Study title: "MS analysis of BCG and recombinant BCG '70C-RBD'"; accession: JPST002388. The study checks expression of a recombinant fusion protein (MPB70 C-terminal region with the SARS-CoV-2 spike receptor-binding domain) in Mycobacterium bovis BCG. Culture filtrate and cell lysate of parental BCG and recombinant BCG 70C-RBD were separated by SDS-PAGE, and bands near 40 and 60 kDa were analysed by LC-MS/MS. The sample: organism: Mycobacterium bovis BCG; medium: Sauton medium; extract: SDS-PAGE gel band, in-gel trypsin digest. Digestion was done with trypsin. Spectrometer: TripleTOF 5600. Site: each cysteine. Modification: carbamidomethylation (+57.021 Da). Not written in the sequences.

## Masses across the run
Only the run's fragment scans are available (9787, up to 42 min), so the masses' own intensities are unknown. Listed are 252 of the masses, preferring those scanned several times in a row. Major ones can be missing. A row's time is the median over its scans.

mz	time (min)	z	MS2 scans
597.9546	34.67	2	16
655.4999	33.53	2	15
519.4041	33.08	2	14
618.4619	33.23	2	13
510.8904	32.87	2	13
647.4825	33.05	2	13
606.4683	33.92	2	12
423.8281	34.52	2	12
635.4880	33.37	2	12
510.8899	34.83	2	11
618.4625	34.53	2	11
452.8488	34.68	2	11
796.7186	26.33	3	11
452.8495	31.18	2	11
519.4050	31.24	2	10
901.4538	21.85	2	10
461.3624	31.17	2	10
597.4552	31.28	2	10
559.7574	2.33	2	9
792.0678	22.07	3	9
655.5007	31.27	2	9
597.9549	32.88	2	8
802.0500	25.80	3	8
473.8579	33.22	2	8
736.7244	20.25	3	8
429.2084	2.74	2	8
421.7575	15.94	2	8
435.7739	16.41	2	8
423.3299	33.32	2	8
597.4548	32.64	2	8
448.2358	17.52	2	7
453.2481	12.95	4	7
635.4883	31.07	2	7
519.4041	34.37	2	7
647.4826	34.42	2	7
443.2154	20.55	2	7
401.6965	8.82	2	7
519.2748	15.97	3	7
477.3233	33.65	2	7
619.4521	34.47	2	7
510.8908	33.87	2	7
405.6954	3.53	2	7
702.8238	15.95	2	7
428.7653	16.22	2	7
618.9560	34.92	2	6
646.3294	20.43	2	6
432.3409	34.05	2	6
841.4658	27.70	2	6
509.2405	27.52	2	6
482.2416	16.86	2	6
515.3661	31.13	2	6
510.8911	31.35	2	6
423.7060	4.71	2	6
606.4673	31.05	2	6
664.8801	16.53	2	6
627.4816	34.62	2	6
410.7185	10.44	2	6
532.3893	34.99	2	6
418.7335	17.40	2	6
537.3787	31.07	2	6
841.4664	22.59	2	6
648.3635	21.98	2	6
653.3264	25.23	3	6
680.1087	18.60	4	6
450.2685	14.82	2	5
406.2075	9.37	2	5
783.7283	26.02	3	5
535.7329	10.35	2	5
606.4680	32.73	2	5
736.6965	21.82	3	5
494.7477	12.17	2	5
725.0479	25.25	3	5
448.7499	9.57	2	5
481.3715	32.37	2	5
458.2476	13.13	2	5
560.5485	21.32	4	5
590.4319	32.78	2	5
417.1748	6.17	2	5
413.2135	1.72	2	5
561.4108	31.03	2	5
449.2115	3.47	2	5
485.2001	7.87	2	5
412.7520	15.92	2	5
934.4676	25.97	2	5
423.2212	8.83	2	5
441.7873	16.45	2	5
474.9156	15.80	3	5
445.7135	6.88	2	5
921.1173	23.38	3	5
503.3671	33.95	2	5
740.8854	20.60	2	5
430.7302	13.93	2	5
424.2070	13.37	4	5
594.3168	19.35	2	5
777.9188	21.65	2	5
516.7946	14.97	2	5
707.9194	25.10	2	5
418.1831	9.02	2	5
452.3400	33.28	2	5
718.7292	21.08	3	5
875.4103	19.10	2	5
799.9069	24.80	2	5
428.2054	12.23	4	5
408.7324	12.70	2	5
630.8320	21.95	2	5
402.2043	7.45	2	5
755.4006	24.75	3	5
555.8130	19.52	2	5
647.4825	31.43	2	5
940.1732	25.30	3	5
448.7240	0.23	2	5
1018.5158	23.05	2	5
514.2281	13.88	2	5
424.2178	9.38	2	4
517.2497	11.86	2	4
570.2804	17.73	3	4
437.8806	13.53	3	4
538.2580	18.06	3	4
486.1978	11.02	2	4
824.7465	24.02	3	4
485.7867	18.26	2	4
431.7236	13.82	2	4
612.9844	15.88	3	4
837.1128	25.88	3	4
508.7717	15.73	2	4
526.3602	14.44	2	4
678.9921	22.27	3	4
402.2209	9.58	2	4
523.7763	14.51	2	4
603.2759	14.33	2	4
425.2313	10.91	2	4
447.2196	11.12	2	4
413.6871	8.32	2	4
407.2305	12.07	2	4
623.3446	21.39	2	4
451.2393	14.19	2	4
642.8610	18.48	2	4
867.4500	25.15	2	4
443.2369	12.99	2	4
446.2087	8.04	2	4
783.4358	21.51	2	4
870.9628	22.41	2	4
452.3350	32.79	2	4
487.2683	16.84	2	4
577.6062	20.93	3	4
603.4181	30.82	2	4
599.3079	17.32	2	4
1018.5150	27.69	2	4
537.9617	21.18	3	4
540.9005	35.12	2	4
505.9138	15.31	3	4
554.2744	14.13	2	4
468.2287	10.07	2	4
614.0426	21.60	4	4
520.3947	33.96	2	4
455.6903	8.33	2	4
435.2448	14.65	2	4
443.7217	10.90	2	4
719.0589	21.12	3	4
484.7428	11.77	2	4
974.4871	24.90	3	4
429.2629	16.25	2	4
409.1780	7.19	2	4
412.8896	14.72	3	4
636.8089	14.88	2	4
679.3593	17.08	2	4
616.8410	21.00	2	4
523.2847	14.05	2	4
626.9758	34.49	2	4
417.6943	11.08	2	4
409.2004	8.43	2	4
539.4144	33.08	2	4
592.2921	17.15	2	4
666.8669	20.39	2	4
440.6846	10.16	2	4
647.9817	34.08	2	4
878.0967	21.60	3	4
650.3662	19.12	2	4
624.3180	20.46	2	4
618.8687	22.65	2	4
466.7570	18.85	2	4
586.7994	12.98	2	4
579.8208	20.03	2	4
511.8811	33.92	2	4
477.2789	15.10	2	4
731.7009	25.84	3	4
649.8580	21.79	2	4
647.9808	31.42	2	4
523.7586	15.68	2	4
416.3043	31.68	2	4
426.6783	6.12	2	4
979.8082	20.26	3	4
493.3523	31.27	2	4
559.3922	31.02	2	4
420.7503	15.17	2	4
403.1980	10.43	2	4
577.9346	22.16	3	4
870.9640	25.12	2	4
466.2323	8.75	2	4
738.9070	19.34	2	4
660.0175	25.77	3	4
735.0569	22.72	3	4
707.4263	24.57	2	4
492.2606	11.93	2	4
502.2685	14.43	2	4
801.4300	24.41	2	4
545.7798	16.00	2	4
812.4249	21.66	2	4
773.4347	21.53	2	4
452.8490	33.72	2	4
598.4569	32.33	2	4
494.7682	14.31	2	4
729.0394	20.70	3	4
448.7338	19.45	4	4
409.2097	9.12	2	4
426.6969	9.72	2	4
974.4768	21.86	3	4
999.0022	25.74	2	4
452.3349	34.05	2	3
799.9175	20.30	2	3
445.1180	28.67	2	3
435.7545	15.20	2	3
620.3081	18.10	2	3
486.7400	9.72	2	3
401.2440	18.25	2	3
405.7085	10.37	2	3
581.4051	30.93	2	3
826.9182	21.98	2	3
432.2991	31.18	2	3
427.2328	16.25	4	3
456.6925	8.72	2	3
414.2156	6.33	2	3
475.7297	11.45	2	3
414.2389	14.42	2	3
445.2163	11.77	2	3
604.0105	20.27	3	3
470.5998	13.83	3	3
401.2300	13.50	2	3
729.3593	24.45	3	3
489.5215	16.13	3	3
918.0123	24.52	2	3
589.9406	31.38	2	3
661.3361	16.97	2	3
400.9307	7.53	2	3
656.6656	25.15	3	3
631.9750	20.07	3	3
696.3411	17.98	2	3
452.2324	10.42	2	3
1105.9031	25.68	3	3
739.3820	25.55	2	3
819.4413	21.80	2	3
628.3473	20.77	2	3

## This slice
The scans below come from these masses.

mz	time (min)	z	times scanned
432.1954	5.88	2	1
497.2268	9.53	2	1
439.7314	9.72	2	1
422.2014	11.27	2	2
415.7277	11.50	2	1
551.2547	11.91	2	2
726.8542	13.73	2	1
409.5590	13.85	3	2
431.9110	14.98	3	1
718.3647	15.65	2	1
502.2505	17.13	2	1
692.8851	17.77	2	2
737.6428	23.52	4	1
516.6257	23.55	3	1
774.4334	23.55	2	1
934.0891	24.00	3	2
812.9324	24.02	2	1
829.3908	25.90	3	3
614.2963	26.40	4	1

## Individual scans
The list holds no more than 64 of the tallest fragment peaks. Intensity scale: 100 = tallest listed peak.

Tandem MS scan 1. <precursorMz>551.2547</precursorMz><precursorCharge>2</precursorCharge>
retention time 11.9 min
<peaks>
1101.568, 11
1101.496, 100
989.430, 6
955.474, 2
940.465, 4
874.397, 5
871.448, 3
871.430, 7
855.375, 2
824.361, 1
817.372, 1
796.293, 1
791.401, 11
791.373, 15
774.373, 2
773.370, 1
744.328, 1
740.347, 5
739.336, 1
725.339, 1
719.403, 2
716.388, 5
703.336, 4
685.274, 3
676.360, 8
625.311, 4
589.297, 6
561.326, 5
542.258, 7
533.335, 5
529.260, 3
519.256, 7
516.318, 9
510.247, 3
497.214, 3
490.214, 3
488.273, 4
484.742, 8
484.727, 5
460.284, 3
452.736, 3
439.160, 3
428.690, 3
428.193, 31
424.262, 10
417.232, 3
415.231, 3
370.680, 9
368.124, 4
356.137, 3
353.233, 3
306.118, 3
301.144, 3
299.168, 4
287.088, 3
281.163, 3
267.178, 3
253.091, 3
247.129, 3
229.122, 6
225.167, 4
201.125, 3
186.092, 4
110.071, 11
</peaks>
Best hit: RLM[Oxidation]AHDDLD
Assignment confidence: firm, 99%
Annotation:
y2 247.129
y6 685.274
b3 417.232
b4 488.273
b5 625.311
b6 740.347
b6^2 370.680
b7 855.375
b7^2 428.193
b8^2 484.742
y2-18 229.122
b3-64 353.233
b4-64 424.262
b5-64 561.326
b6-64 676.360
b7-64 791.373
p-64^2 519.256
p-18^2 542.258
p 1101.496
int. M[Oxidation]AH 356.137
int. HDD 368.124
int. AHDD 439.160
Imm-H 110.071
b7^2 isotope 428.690

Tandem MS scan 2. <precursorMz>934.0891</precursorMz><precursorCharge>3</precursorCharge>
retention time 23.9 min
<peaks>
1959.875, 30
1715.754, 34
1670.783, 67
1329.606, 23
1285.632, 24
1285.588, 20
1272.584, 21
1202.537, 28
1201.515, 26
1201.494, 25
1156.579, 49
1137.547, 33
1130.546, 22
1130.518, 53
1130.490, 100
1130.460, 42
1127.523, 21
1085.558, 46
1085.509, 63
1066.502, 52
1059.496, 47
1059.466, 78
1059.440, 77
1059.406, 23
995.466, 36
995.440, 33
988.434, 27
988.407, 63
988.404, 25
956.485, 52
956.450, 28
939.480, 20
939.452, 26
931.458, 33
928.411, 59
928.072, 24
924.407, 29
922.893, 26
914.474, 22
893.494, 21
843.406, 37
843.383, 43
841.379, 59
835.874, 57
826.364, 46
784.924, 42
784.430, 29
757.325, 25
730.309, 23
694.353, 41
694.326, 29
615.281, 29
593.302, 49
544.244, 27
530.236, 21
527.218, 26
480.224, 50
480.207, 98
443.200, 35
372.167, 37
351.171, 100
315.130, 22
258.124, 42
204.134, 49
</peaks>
Best hit: WANATADLLEAEADQAAAM[Dioxidation]MTLEM[Oxidation]GK
Assignment confidence: tentative, 55%
Other possibilities: WANATADLLEAEADQAAAMM[Dioxidation]TLEM[Oxidation]GK, speculative, 30%
Same sequence; the site is what is uncertain.
Annotation, assuming the first:
y2 204.134
y3 351.171
y4 480.207
y5 593.302
y6 694.353
y8 988.407
y9 1059.440
y9^2 530.236
y10 1130.490
y11 1201.515
y12 1329.606
y16 1715.754
y17^2 922.893
b2 258.124
b3 372.167
b4 443.200
b5 544.244
b6 615.281
b7 730.309
b8 843.406
b9 956.485
b10 1085.509
b11 1156.579
b12 1285.588
b16 1670.783
y8-64 924.407
y9-64 995.466
y10-64 1066.502
b5-17 527.218
b8-17 826.364
b9-17 939.452
p-18^3 928.072
p-17^3 928.411
int. ADQ 315.130
y11 isotope 1202.537

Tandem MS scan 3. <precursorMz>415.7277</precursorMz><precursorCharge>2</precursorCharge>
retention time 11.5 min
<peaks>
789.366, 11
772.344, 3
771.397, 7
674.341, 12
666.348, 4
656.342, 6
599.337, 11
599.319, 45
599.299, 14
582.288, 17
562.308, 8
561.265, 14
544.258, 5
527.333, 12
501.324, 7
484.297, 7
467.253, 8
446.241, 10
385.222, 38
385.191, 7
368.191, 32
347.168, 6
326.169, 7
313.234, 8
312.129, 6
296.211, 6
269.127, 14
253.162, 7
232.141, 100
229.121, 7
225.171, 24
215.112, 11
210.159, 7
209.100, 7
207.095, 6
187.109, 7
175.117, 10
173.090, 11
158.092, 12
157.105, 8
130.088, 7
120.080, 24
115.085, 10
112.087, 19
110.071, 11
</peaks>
Best hit: RLDVDGR
Assignment confidence: firm, 99%
Annotation:
y1 175.117
y2 232.141
y3 347.168
y4 446.241
y5 561.265
y6 674.341
b3 385.222
b4 484.297
b5 599.319
b6 656.342
y1-18 157.105
y1-17 158.092
y2-17 215.112
b2-17 253.162
b3-17 368.191
b4-17 467.253
b5-17 582.288
int. LD 229.121
Imm-R-17 112.087

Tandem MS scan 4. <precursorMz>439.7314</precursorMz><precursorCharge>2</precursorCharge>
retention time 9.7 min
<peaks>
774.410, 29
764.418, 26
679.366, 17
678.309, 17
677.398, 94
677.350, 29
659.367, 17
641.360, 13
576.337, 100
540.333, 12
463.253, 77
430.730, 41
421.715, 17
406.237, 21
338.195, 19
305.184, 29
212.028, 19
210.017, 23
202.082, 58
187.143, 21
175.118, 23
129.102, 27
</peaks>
Best hit: NSTIGTGTK
Assignment confidence: firm, 99%
Annotation:
y3 305.184
y4 406.237
y5 463.253
y6 576.337
y8 764.418
b2 202.082
y1-18 129.102
y7-18 659.367
p-18^2 430.730

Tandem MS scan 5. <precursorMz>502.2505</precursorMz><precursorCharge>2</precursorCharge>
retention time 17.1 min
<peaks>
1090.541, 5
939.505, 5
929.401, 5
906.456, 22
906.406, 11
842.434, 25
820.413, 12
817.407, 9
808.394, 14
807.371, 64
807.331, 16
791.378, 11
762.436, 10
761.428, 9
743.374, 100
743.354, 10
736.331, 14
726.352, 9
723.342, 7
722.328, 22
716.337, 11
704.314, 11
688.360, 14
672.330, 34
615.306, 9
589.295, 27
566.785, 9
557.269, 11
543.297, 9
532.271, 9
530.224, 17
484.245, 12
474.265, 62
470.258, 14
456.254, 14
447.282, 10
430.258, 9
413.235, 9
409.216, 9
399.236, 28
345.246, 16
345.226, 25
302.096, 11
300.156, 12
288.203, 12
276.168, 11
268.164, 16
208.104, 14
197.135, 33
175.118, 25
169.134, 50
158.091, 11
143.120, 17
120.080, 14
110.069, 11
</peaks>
Best hit: PVAM[Oxidation]DEGLR
Assignment confidence: good, 90%
Annotation:
y1 175.118
y2 288.203
y3 345.226
y4 474.265
y5 589.295
y6 736.331
y7 807.371
y8 906.456
b2 197.135
b3 268.164
b5 530.224
y1-17 158.091
y4-18 456.254
y6-64 672.330
y7-64 743.374
y8-64 842.434
a2 169.134
int. EGL 300.156
int. DEG 302.096

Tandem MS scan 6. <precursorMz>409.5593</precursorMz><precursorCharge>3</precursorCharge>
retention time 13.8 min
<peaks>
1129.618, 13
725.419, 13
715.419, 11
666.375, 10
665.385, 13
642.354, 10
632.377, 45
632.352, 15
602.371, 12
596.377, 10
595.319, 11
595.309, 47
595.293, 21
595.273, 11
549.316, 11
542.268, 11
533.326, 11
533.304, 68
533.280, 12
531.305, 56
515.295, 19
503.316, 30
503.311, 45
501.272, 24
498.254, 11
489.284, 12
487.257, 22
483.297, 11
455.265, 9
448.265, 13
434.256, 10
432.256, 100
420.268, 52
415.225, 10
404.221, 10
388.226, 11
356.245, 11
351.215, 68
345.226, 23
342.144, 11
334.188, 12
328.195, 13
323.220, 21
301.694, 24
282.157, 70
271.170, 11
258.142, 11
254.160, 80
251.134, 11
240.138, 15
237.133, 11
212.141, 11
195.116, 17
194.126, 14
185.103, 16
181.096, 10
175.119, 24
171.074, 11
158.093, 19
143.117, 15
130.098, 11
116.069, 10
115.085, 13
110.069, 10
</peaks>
Best hit: PRPPM[Oxidation]VTSGLR
Assignment confidence: firm, 99%
Annotation:
y1 175.119
y3 345.226
y4 432.256
y5 533.304
y6 632.377
y9^2 487.257
y10 1129.618
b2 254.160
b3 351.215
b4 448.265
b5 595.309
y1-17 158.093
y2-17 271.170
y3-17 328.195
y4-17 415.225
y5-18 515.295
y7-64 715.419
y9-64^2 455.265
b2-17 237.133
b3-17 334.188
b5-64 531.305
a3 323.220
a4 420.268
p-64^3 388.226
int. PP 195.116
int. SGL-18 240.138
int. SGL 258.142
int. PPM[Oxidation] 342.144
int. RPPM[Oxidation] 498.254
int. PPM[Oxidation]VT 542.268

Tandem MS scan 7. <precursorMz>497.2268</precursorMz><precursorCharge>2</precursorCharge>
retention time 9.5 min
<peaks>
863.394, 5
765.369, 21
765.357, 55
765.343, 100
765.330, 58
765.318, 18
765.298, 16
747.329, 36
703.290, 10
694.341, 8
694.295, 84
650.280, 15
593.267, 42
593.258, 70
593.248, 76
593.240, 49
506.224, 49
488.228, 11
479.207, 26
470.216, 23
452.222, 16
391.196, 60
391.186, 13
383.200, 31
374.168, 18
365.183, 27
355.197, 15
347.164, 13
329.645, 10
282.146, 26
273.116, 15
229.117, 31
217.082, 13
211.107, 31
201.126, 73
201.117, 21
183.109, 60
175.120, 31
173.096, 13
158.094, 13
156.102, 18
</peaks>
Best hit: EVATSDTDR
Assignment confidence: firm, 99%
Annotation:
y1 175.120
y3 391.196
y4 506.224
y5 593.248
y6 694.295
y7 765.343
b2 229.117
b5 488.228
y1-17 158.094
y2-17 273.116
y3-17 374.168
y7-18 747.329
b2-18 211.107
b3-18 282.146
b4-18 383.200
b5-18 470.216
a2 201.126
int. AT 173.096
int. DT 217.082

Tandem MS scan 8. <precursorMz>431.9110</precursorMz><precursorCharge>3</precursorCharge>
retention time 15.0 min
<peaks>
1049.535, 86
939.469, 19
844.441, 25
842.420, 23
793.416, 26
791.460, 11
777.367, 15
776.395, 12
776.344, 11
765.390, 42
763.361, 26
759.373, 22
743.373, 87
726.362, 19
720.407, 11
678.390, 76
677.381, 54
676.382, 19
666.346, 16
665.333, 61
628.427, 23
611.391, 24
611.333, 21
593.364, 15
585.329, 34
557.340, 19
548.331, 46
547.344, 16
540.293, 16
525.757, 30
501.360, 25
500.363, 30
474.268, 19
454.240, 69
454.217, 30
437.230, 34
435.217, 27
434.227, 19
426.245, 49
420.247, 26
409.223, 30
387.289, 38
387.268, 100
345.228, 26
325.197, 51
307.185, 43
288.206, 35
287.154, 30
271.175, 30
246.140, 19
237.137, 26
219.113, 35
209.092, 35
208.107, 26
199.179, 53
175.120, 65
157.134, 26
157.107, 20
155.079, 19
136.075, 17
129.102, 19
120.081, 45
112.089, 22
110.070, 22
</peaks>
Best hit: none found
Some peaks fit a peptide that may have been co-isolated: RPAEPNQIVLR, charge 3, m/z 431.59; its peaks: y1 175.120, y2 288.206, b3 325.197, y3 387.268, b4 454.240, y4 500.363, b6 665.333

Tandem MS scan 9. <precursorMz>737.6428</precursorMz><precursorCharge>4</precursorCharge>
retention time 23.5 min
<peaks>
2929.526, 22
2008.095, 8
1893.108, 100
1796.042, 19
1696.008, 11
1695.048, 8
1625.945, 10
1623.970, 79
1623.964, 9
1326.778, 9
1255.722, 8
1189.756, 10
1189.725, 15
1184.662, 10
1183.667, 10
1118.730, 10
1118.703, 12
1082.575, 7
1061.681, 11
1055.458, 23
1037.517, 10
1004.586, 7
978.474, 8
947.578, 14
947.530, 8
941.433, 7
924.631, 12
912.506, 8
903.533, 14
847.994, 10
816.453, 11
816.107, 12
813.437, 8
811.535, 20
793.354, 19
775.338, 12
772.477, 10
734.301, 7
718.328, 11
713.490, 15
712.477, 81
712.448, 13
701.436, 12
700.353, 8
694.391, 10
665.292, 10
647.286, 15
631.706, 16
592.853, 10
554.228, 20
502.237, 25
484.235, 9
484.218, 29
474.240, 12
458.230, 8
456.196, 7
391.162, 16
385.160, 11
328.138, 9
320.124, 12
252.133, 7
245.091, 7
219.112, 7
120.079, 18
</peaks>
Best hit: GPM[Oxidation]TVYAGFDPTAPSLHAGHLVPLLTLR
Assignment confidence: firm, 98%
Annotation:
y6 712.477
y7 811.535
y8 924.631
y9 1061.681
y10 1118.703
y11 1189.756
y12 1326.778
y15 1623.970
y16 1695.048
y16^2 847.994
y17 1796.042
y18 1893.108
y18^3 631.706
y19 2008.095
y19^2 1004.586
b5 502.237
b6 665.292
b8 793.354
b10 1055.458
b24^3 816.107
b4-18 385.160
b5-18 484.218
b6-18 647.286
b7-18 718.328
b8-18 775.338
a5 474.240
int. PM[Oxidation] 245.091
int. GFD 320.124
int. AGFD 391.162
Imm-F 120.079
y6 isotope 713.490
b24^3 isotope 816.453

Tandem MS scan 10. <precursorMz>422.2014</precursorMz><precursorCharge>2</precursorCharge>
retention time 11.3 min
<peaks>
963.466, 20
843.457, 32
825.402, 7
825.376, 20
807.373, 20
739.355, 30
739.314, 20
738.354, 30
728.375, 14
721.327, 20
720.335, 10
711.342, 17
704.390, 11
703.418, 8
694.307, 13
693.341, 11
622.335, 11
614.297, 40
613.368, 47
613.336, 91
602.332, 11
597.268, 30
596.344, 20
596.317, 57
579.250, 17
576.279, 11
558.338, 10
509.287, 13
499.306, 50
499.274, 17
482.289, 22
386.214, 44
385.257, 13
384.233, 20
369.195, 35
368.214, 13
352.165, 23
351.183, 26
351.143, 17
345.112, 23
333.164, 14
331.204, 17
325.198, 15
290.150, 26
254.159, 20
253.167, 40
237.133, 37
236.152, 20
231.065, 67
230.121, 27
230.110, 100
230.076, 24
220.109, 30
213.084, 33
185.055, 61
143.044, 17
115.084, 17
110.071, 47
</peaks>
Best hit: DDNLRPN
Assignment confidence: firm, 99%
Annotation:
y2 230.110
y3 386.214
y4 499.306
y5 613.336
y6 728.375
b2 231.065
b3 345.112
b5 614.297
b6 711.342
y2-17 213.084
y3-18 368.214
y3-17 369.195
y4-17 482.289
y5-17 596.317
b5-17 597.268
b6-18 693.341
b6-17 694.307
int. DN 230.076
int. RP 254.159
int. NLR 384.233
int. DNLR 499.274

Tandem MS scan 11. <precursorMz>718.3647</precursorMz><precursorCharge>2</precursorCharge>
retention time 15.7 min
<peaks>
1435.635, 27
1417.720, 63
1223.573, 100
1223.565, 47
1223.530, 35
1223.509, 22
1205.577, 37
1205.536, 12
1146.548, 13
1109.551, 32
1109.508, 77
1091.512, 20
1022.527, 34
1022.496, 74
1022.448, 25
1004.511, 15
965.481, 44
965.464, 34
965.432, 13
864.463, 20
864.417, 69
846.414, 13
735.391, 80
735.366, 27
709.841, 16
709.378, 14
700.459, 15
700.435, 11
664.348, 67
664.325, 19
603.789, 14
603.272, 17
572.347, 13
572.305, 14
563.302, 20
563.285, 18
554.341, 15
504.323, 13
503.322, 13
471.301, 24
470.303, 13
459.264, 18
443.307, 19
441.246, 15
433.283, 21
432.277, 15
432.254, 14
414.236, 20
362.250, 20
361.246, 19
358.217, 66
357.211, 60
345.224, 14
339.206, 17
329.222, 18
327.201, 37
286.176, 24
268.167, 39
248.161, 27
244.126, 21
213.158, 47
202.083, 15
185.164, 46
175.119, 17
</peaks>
Best hit: LVNSGTEATMSAVR
Assignment confidence: firm, 99%
Annotation:
y1 175.119
y3 345.224
y4 432.254
y5 563.302
y6 664.348
y7 735.391
y8 864.417
y9 965.464
y10 1022.496
y11 1109.508
y12 1223.565
b2 213.158
b3 327.201
b4 414.236
b6 572.305
b11 1091.512
y8-18 846.414
y12-18 1205.577
y12-18^2 603.272
y12-17^2 603.789
a2 185.164
p-17^2 709.841
int. NS 202.083

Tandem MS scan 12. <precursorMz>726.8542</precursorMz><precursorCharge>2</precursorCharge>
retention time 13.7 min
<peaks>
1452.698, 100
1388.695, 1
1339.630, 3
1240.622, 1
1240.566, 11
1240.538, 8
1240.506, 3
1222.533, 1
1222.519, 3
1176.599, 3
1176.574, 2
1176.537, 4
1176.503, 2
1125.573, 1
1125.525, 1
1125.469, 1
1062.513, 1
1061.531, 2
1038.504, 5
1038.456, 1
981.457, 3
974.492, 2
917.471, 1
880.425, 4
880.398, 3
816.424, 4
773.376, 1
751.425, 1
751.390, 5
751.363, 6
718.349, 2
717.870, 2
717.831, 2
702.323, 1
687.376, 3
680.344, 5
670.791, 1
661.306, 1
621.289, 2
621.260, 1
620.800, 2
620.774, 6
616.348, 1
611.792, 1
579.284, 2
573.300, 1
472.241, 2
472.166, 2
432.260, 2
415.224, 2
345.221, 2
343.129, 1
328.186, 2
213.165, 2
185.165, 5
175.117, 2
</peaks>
Relative to scan 11, this peptide measures about 16.98 Da heavier. The peaks in common include scan 11's b2, y1, y3 and y4. Shifted by that mass: that scan's y12 to 1240.538.
Best hit: LVN[Deamidated]SGTEATM[Oxidation]SAVR
Assignment confidence: firm, 99%
Annotation:
y1 175.117
y3 345.221
y4 432.260
y5 579.284
y6 680.344
y7 751.390
y8 880.425
y9 981.457
y10 1038.504
y11 1125.525
y12 1240.538
y12^2 620.774
y13 1339.630
b2 213.165
b3 328.186
b4 415.224
b5 472.241
b6 573.300
b7 702.323
b8 773.376
y6-64 616.348
y7-64 687.376
y8-64 816.424
y9-64 917.471
y10-64 974.492
y11-64 1061.531
y12-18 1222.533
y12-18^2 611.792
y13-18^2 661.306
a2 185.165
p-18^2 717.831
p-17^2 718.349
p 1452.698

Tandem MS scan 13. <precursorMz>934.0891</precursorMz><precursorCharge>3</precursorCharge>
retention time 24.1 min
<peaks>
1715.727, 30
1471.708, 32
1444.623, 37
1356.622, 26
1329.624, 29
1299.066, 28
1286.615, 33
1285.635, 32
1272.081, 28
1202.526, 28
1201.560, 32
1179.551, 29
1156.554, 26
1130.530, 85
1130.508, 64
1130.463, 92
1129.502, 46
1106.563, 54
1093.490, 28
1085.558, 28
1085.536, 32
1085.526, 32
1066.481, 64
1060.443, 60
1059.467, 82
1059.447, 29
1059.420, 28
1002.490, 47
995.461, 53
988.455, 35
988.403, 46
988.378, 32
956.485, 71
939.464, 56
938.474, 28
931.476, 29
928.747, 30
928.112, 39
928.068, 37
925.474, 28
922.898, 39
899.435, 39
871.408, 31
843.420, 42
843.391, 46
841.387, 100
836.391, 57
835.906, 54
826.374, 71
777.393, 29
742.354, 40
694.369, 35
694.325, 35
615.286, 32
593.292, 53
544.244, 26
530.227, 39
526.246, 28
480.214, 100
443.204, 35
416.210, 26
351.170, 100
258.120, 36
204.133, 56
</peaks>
Best hit: WANATADLLEAEADQAAAM[Dioxidation]MTLEM[Oxidation]GK
Assignment confidence: tentative, 50%
Other possibilities: WANATADLLEAEADQAAAMM[Dioxidation]TLEM[Oxidation]GK, tentative, 40%
Same sequence; the site is what is uncertain.
Annotation, assuming the first:
y2 204.133
y3 351.170
y4 480.214
y5 593.292
y6 694.325
y8 988.403
y9 1059.447
y9^2 530.227
y10 1130.508
y11 1201.560
y12 1329.624
y13 1444.623
y16 1715.727
y17^2 922.898
y20^2 1093.490
y22^2 1179.551
y24^2 1272.081
b2 258.120
b4 443.204
b5 544.244
b6 615.286
b8 843.391
b9 956.485
b10 1085.526
b11 1156.554
b12 1285.635
b13 1356.622
b14 1471.708
y4-64 416.210
y9-64 995.461
y10-64 1066.481
y25-17^2 1299.066
b5-18 526.246
b8-17 826.374
b9-18 938.474
b9-17 939.464
p-18^3 928.068

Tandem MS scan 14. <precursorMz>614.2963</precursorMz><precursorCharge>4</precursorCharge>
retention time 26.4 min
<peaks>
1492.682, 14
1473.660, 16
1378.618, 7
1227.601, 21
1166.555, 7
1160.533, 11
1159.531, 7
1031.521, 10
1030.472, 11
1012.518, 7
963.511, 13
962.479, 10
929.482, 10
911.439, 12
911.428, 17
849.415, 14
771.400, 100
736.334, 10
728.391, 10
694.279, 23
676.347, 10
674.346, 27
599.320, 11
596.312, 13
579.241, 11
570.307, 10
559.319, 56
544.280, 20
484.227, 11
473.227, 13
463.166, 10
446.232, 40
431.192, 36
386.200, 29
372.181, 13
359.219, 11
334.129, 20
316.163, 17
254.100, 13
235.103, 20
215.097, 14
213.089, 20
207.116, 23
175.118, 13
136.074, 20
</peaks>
Best hit: AYAPFADLIWM[Oxidation]ETGTPDLEAAR
Assignment confidence: firm, 98%
Annotation:
y1 175.118
y4 446.232
y5 559.319
y6 674.346
y7 771.400
y7^2 386.200
y9 929.482
y11 1159.531
y13 1492.682
b2 235.103
b7 736.334
b8 849.415
b9 962.479
y9-18 911.439
y10-18 1012.518
a2 207.116
int. PD 213.089
int. APF 316.163
int. PFAD 431.192
int. WM[Oxidation]E 463.166
int. PFADL 544.280
Imm-Y 136.074

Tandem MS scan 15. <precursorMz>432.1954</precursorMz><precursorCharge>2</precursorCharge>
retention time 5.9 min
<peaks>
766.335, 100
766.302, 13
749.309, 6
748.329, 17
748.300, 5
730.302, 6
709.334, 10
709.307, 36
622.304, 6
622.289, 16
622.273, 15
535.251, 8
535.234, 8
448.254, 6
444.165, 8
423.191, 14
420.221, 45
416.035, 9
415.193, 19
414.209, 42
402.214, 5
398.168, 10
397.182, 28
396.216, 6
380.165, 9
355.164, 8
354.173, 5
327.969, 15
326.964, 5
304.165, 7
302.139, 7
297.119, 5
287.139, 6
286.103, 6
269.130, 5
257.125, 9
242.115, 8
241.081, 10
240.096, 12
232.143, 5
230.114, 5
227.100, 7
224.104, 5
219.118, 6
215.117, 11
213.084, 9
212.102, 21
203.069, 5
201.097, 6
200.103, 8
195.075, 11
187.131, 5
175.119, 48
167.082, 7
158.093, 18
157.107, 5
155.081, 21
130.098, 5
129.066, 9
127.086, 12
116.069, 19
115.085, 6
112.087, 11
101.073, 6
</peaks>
Best hit: PGSSDTSGR
Assignment confidence: firm, 99%
Annotation:
y1 175.119
y2 232.143
y4 420.221
y5 535.251
y6 622.273
y7 709.307
y7^2 355.164
y8 766.335
b2 155.081
b3 242.115
b5 444.165
y1-18 157.107
y1-17 158.093
y2-17 215.117
y3-17 302.139
y4-18 402.214
y8-18 748.329
y8-17 749.309
b3-18 224.104
a2 127.086
p-18^2 423.191
int. SD 203.069
Imm-R-17 112.087

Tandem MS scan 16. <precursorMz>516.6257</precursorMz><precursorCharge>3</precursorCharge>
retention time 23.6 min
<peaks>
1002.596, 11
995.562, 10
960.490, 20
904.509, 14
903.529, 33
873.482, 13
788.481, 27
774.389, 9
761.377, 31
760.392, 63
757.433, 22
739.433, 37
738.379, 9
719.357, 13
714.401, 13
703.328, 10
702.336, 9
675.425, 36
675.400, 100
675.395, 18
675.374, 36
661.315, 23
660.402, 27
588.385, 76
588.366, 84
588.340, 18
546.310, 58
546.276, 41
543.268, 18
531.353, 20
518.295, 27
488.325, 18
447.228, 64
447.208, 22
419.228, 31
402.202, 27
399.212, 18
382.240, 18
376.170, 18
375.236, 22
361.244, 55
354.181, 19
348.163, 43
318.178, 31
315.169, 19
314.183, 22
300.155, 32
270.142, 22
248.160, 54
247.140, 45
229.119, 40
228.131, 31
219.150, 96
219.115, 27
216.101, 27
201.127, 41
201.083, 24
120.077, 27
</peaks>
Best hit: VFAEVVDISGAVLTK
Assignment confidence: firm, 99%
Annotation:
y2 248.160
y3 361.244
y5 531.353
y6 588.366
y7 675.400
y8 788.481
y9 903.529
y10 1002.596
b2 247.140
b3 318.178
b4 447.228
b5 546.276
b7 760.392
b8 873.482
b9 960.490
a2 219.150
a4 419.228
a5 518.295
int. AE 201.083
int. SGA 216.101
int. FA 219.115
int. GAV 228.131
int. EV 229.119
int. AEV 300.155
int. SGAV 315.169

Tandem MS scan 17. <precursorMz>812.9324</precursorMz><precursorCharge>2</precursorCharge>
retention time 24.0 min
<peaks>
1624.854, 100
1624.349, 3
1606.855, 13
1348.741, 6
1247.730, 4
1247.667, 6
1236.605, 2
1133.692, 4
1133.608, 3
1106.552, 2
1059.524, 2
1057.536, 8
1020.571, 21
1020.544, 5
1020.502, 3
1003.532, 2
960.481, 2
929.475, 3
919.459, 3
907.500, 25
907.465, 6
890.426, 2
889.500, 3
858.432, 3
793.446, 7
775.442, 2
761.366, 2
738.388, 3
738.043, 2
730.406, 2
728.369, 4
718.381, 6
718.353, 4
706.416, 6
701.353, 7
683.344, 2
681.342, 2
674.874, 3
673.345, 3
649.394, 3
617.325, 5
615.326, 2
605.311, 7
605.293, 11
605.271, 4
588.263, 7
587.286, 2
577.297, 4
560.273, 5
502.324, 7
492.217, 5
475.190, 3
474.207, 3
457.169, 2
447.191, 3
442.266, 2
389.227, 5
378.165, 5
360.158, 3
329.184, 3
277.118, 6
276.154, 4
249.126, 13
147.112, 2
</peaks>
Best hit: M[Dioxidation]LTNLINSGFILEK
Assignment confidence: good, 85%
Other possibilities: other, speculative, 15%
Annotation:
y1 147.112
y2 276.154
y3 389.227
y4 502.324
y5 649.394
y6 706.416
y7 793.446
y8 907.500
y9 1020.571
y11 1247.730
y12 1348.741
y12^2 674.874
b2 277.118
b3 378.165
b4 492.217
b5 605.293
b6 718.381
b8 919.459
b11 1236.605
y7-18 775.442
y8-18 889.500
y9-17 1003.532
b3-18 360.158
b4-18 474.207
b4-17 475.190
b5-18 587.286
b5-17 588.263
b6-17 701.353
a2 249.126
a5 577.297
p 1624.854
int. LTN 329.184
int. LTNL 442.266

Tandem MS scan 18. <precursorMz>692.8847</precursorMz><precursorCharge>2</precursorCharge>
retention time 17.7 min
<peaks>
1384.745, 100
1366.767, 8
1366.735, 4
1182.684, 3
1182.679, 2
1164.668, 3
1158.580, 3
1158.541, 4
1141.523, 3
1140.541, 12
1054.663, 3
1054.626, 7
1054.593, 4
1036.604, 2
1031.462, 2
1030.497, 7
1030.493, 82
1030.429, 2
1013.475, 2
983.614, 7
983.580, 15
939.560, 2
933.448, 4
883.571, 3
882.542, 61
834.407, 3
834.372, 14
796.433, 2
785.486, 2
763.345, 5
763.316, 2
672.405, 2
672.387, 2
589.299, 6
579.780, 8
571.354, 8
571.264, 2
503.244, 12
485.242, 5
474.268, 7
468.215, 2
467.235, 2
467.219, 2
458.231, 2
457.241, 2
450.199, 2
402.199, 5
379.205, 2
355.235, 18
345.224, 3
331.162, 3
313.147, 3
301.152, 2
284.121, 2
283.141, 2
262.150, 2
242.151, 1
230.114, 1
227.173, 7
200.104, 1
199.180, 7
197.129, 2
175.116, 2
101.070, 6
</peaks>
Best hit: TTQATPLTPVISR
Assignment confidence: good, 90%
Annotation:
y1 175.116
y2 262.150
y5 571.354
y6 672.405
y7 785.486
y8 882.542
y9 983.580
y10 1054.626
y11 1182.684
b3 331.162
b4 402.199
b5 503.244
y10-18 1036.604
y11-18 1164.668
b3-18 313.147
b5-18 485.242
b8-18 796.433
int. TQA-18 283.141
int. TQA 301.152
Imm-Q 101.070

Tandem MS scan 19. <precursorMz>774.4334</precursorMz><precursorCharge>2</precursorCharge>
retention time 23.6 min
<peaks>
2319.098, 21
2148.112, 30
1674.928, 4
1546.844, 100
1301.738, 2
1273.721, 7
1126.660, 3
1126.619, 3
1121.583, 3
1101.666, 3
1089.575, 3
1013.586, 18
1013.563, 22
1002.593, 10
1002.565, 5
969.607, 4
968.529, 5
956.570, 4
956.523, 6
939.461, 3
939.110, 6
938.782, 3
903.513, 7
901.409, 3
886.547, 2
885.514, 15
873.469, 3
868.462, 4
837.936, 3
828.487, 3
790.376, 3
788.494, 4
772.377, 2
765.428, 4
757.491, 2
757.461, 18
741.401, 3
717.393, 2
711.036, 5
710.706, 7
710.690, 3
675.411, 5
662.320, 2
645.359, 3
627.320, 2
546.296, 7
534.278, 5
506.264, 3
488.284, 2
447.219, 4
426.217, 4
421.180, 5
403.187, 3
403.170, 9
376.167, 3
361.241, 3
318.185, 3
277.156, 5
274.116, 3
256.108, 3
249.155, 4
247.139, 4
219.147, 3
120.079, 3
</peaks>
Same neutral mass as scan 16, at another charge and at about the same time. The peaks in common include that scan's b3, b4, b8, y3, y7, y8, y9 and y10.
Best hit: VFAEVVDISGAVLTK
Assignment confidence: firm, 99%
Annotation:
y3 361.241
y7 675.411
y8 788.494
y9 903.513
y10 1002.593
y11 1101.666
y13 1301.738
b2 247.139
b3 318.185
b4 447.219
b5 546.296
b6 645.359
b8 873.469
y9-18 885.514
a2 219.147
p-18^2 765.428
Imm-F 120.079

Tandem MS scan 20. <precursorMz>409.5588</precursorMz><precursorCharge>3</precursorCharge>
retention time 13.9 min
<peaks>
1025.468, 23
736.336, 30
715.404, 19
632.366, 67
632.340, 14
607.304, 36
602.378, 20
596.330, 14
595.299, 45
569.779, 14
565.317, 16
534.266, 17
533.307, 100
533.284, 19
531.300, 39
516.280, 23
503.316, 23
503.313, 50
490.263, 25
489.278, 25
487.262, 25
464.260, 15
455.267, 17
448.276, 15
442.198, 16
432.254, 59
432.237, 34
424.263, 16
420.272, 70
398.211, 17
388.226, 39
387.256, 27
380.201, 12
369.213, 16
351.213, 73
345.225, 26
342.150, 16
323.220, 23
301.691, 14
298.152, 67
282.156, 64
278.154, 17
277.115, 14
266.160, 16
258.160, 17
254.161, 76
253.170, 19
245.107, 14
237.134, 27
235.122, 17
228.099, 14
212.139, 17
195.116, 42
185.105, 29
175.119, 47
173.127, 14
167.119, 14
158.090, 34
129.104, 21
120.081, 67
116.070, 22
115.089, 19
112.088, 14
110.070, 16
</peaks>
The same precursor as scan 6 and at about the same time. Recurring here: that scan's b3, b5, y1, y3, y4, y5, y6 and y9^2.
Best hit: PRPPM[Oxidation]VTSGLR
Assignment confidence: firm, 99%
Annotation:
y1 175.119
y3 345.225
y4 432.254
y5 533.307
y6 632.366
y9^2 487.262
y10^2 565.317
b2 254.161
b3 351.213
b5 595.299
b5^2 298.152
b7^2 398.211
y1-17 158.090
y5-17 516.280
y7-64 715.404
y9-64^2 455.267
b2-17 237.134
b5-64 531.300
a3 323.220
p-64^3 388.226
int. PP-28 167.119
int. PP 195.116
int. PPM[Oxidation] 342.150
Imm-R-17 112.088

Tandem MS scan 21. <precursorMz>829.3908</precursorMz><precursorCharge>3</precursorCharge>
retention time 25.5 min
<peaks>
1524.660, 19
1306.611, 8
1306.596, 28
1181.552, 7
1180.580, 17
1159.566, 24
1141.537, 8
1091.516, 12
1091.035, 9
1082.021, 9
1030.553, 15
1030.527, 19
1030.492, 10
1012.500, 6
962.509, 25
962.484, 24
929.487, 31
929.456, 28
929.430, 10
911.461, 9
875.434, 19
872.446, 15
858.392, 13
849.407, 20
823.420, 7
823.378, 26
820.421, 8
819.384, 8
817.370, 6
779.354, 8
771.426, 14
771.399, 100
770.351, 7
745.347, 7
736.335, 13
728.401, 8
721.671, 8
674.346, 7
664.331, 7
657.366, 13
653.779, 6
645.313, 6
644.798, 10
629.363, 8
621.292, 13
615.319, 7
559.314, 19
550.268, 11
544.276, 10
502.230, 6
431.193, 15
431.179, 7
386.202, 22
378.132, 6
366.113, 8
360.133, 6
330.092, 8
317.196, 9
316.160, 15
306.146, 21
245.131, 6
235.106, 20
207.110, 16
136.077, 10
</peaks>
Relative to scan 14, this peptide measures about 31.99 Da heavier. Recurring here: that scan's b2, b7, b8, y5, y6, y7 and y7^2. Moved by the same mass: scan 14's y13 to 1524.660.
Best hit: AYAPFADLIW[Dioxidation]M[Oxidation]ETGTPDLEAAR
Assignment confidence: good, 90%
Annotation:
y3 317.196
y5 559.314
y6 674.346
y7 771.399
y7^2 386.202
y8 872.446
y9 929.456
y10 1030.527
y11 1159.566
y12 1306.596
y12^2 653.779
y13 1524.660
y14^2 819.384
y19^2 1091.035
b2 235.106
b3 306.146
b5 550.268
b6 621.292
b7 736.335
b8 849.407
b9 962.509
b10 1180.580
y9-18 911.461
y10-18 1012.500
y11-18 1141.537
y12-18^2 644.798
y19-18^2 1082.021
a2 207.110
p-18^3 823.378
int. PF 245.131
int. APF 316.160
int. W[Dioxidation]M[Oxidation] 366.113
int. M[Oxidation]ET 378.132
int. PFAD 431.193
int. PFADL 544.276
int. PFADLI 657.366
Imm-Y 136.077

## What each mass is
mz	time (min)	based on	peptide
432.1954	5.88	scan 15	PGSSDTSGR
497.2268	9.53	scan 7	EVATSDTDR
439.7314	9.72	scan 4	NSTIGTGTK
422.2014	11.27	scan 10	DDNLRPN
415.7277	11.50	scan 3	RLDVDGR
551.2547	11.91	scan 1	RLM[Oxidation]AHDDLD
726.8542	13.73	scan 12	LVN[Deamidated]SGTEATM[Oxidation]SAVR
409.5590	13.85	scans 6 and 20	PRPPM[Oxidation]VTSGLR
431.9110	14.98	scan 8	unassigned
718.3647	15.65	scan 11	LVNSGTEATMSAVR
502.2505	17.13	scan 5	PVAM[Oxidation]DEGLR
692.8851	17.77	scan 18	TTQATPLTPVISR
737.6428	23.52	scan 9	GPM[Oxidation]TVYAGFDPTAPSLHAGHLVPLLTLR
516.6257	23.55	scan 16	VFAEVVDISGAVLTK
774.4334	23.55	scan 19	VFAEVVDISGAVLTK
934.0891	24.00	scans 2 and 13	WANATADLLEAEADQAAAM[Dioxidation]MTLEM[Oxidation]GK (site uncertain)
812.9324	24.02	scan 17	M[Dioxidation]LTNLINSGFILEK
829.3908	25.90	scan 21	AYAPFADLIW[Dioxidation]M[Oxidation]ETGTPDLEAAR
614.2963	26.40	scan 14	AYAPFADLIWM[Oxidation]ETGTPDLEAAR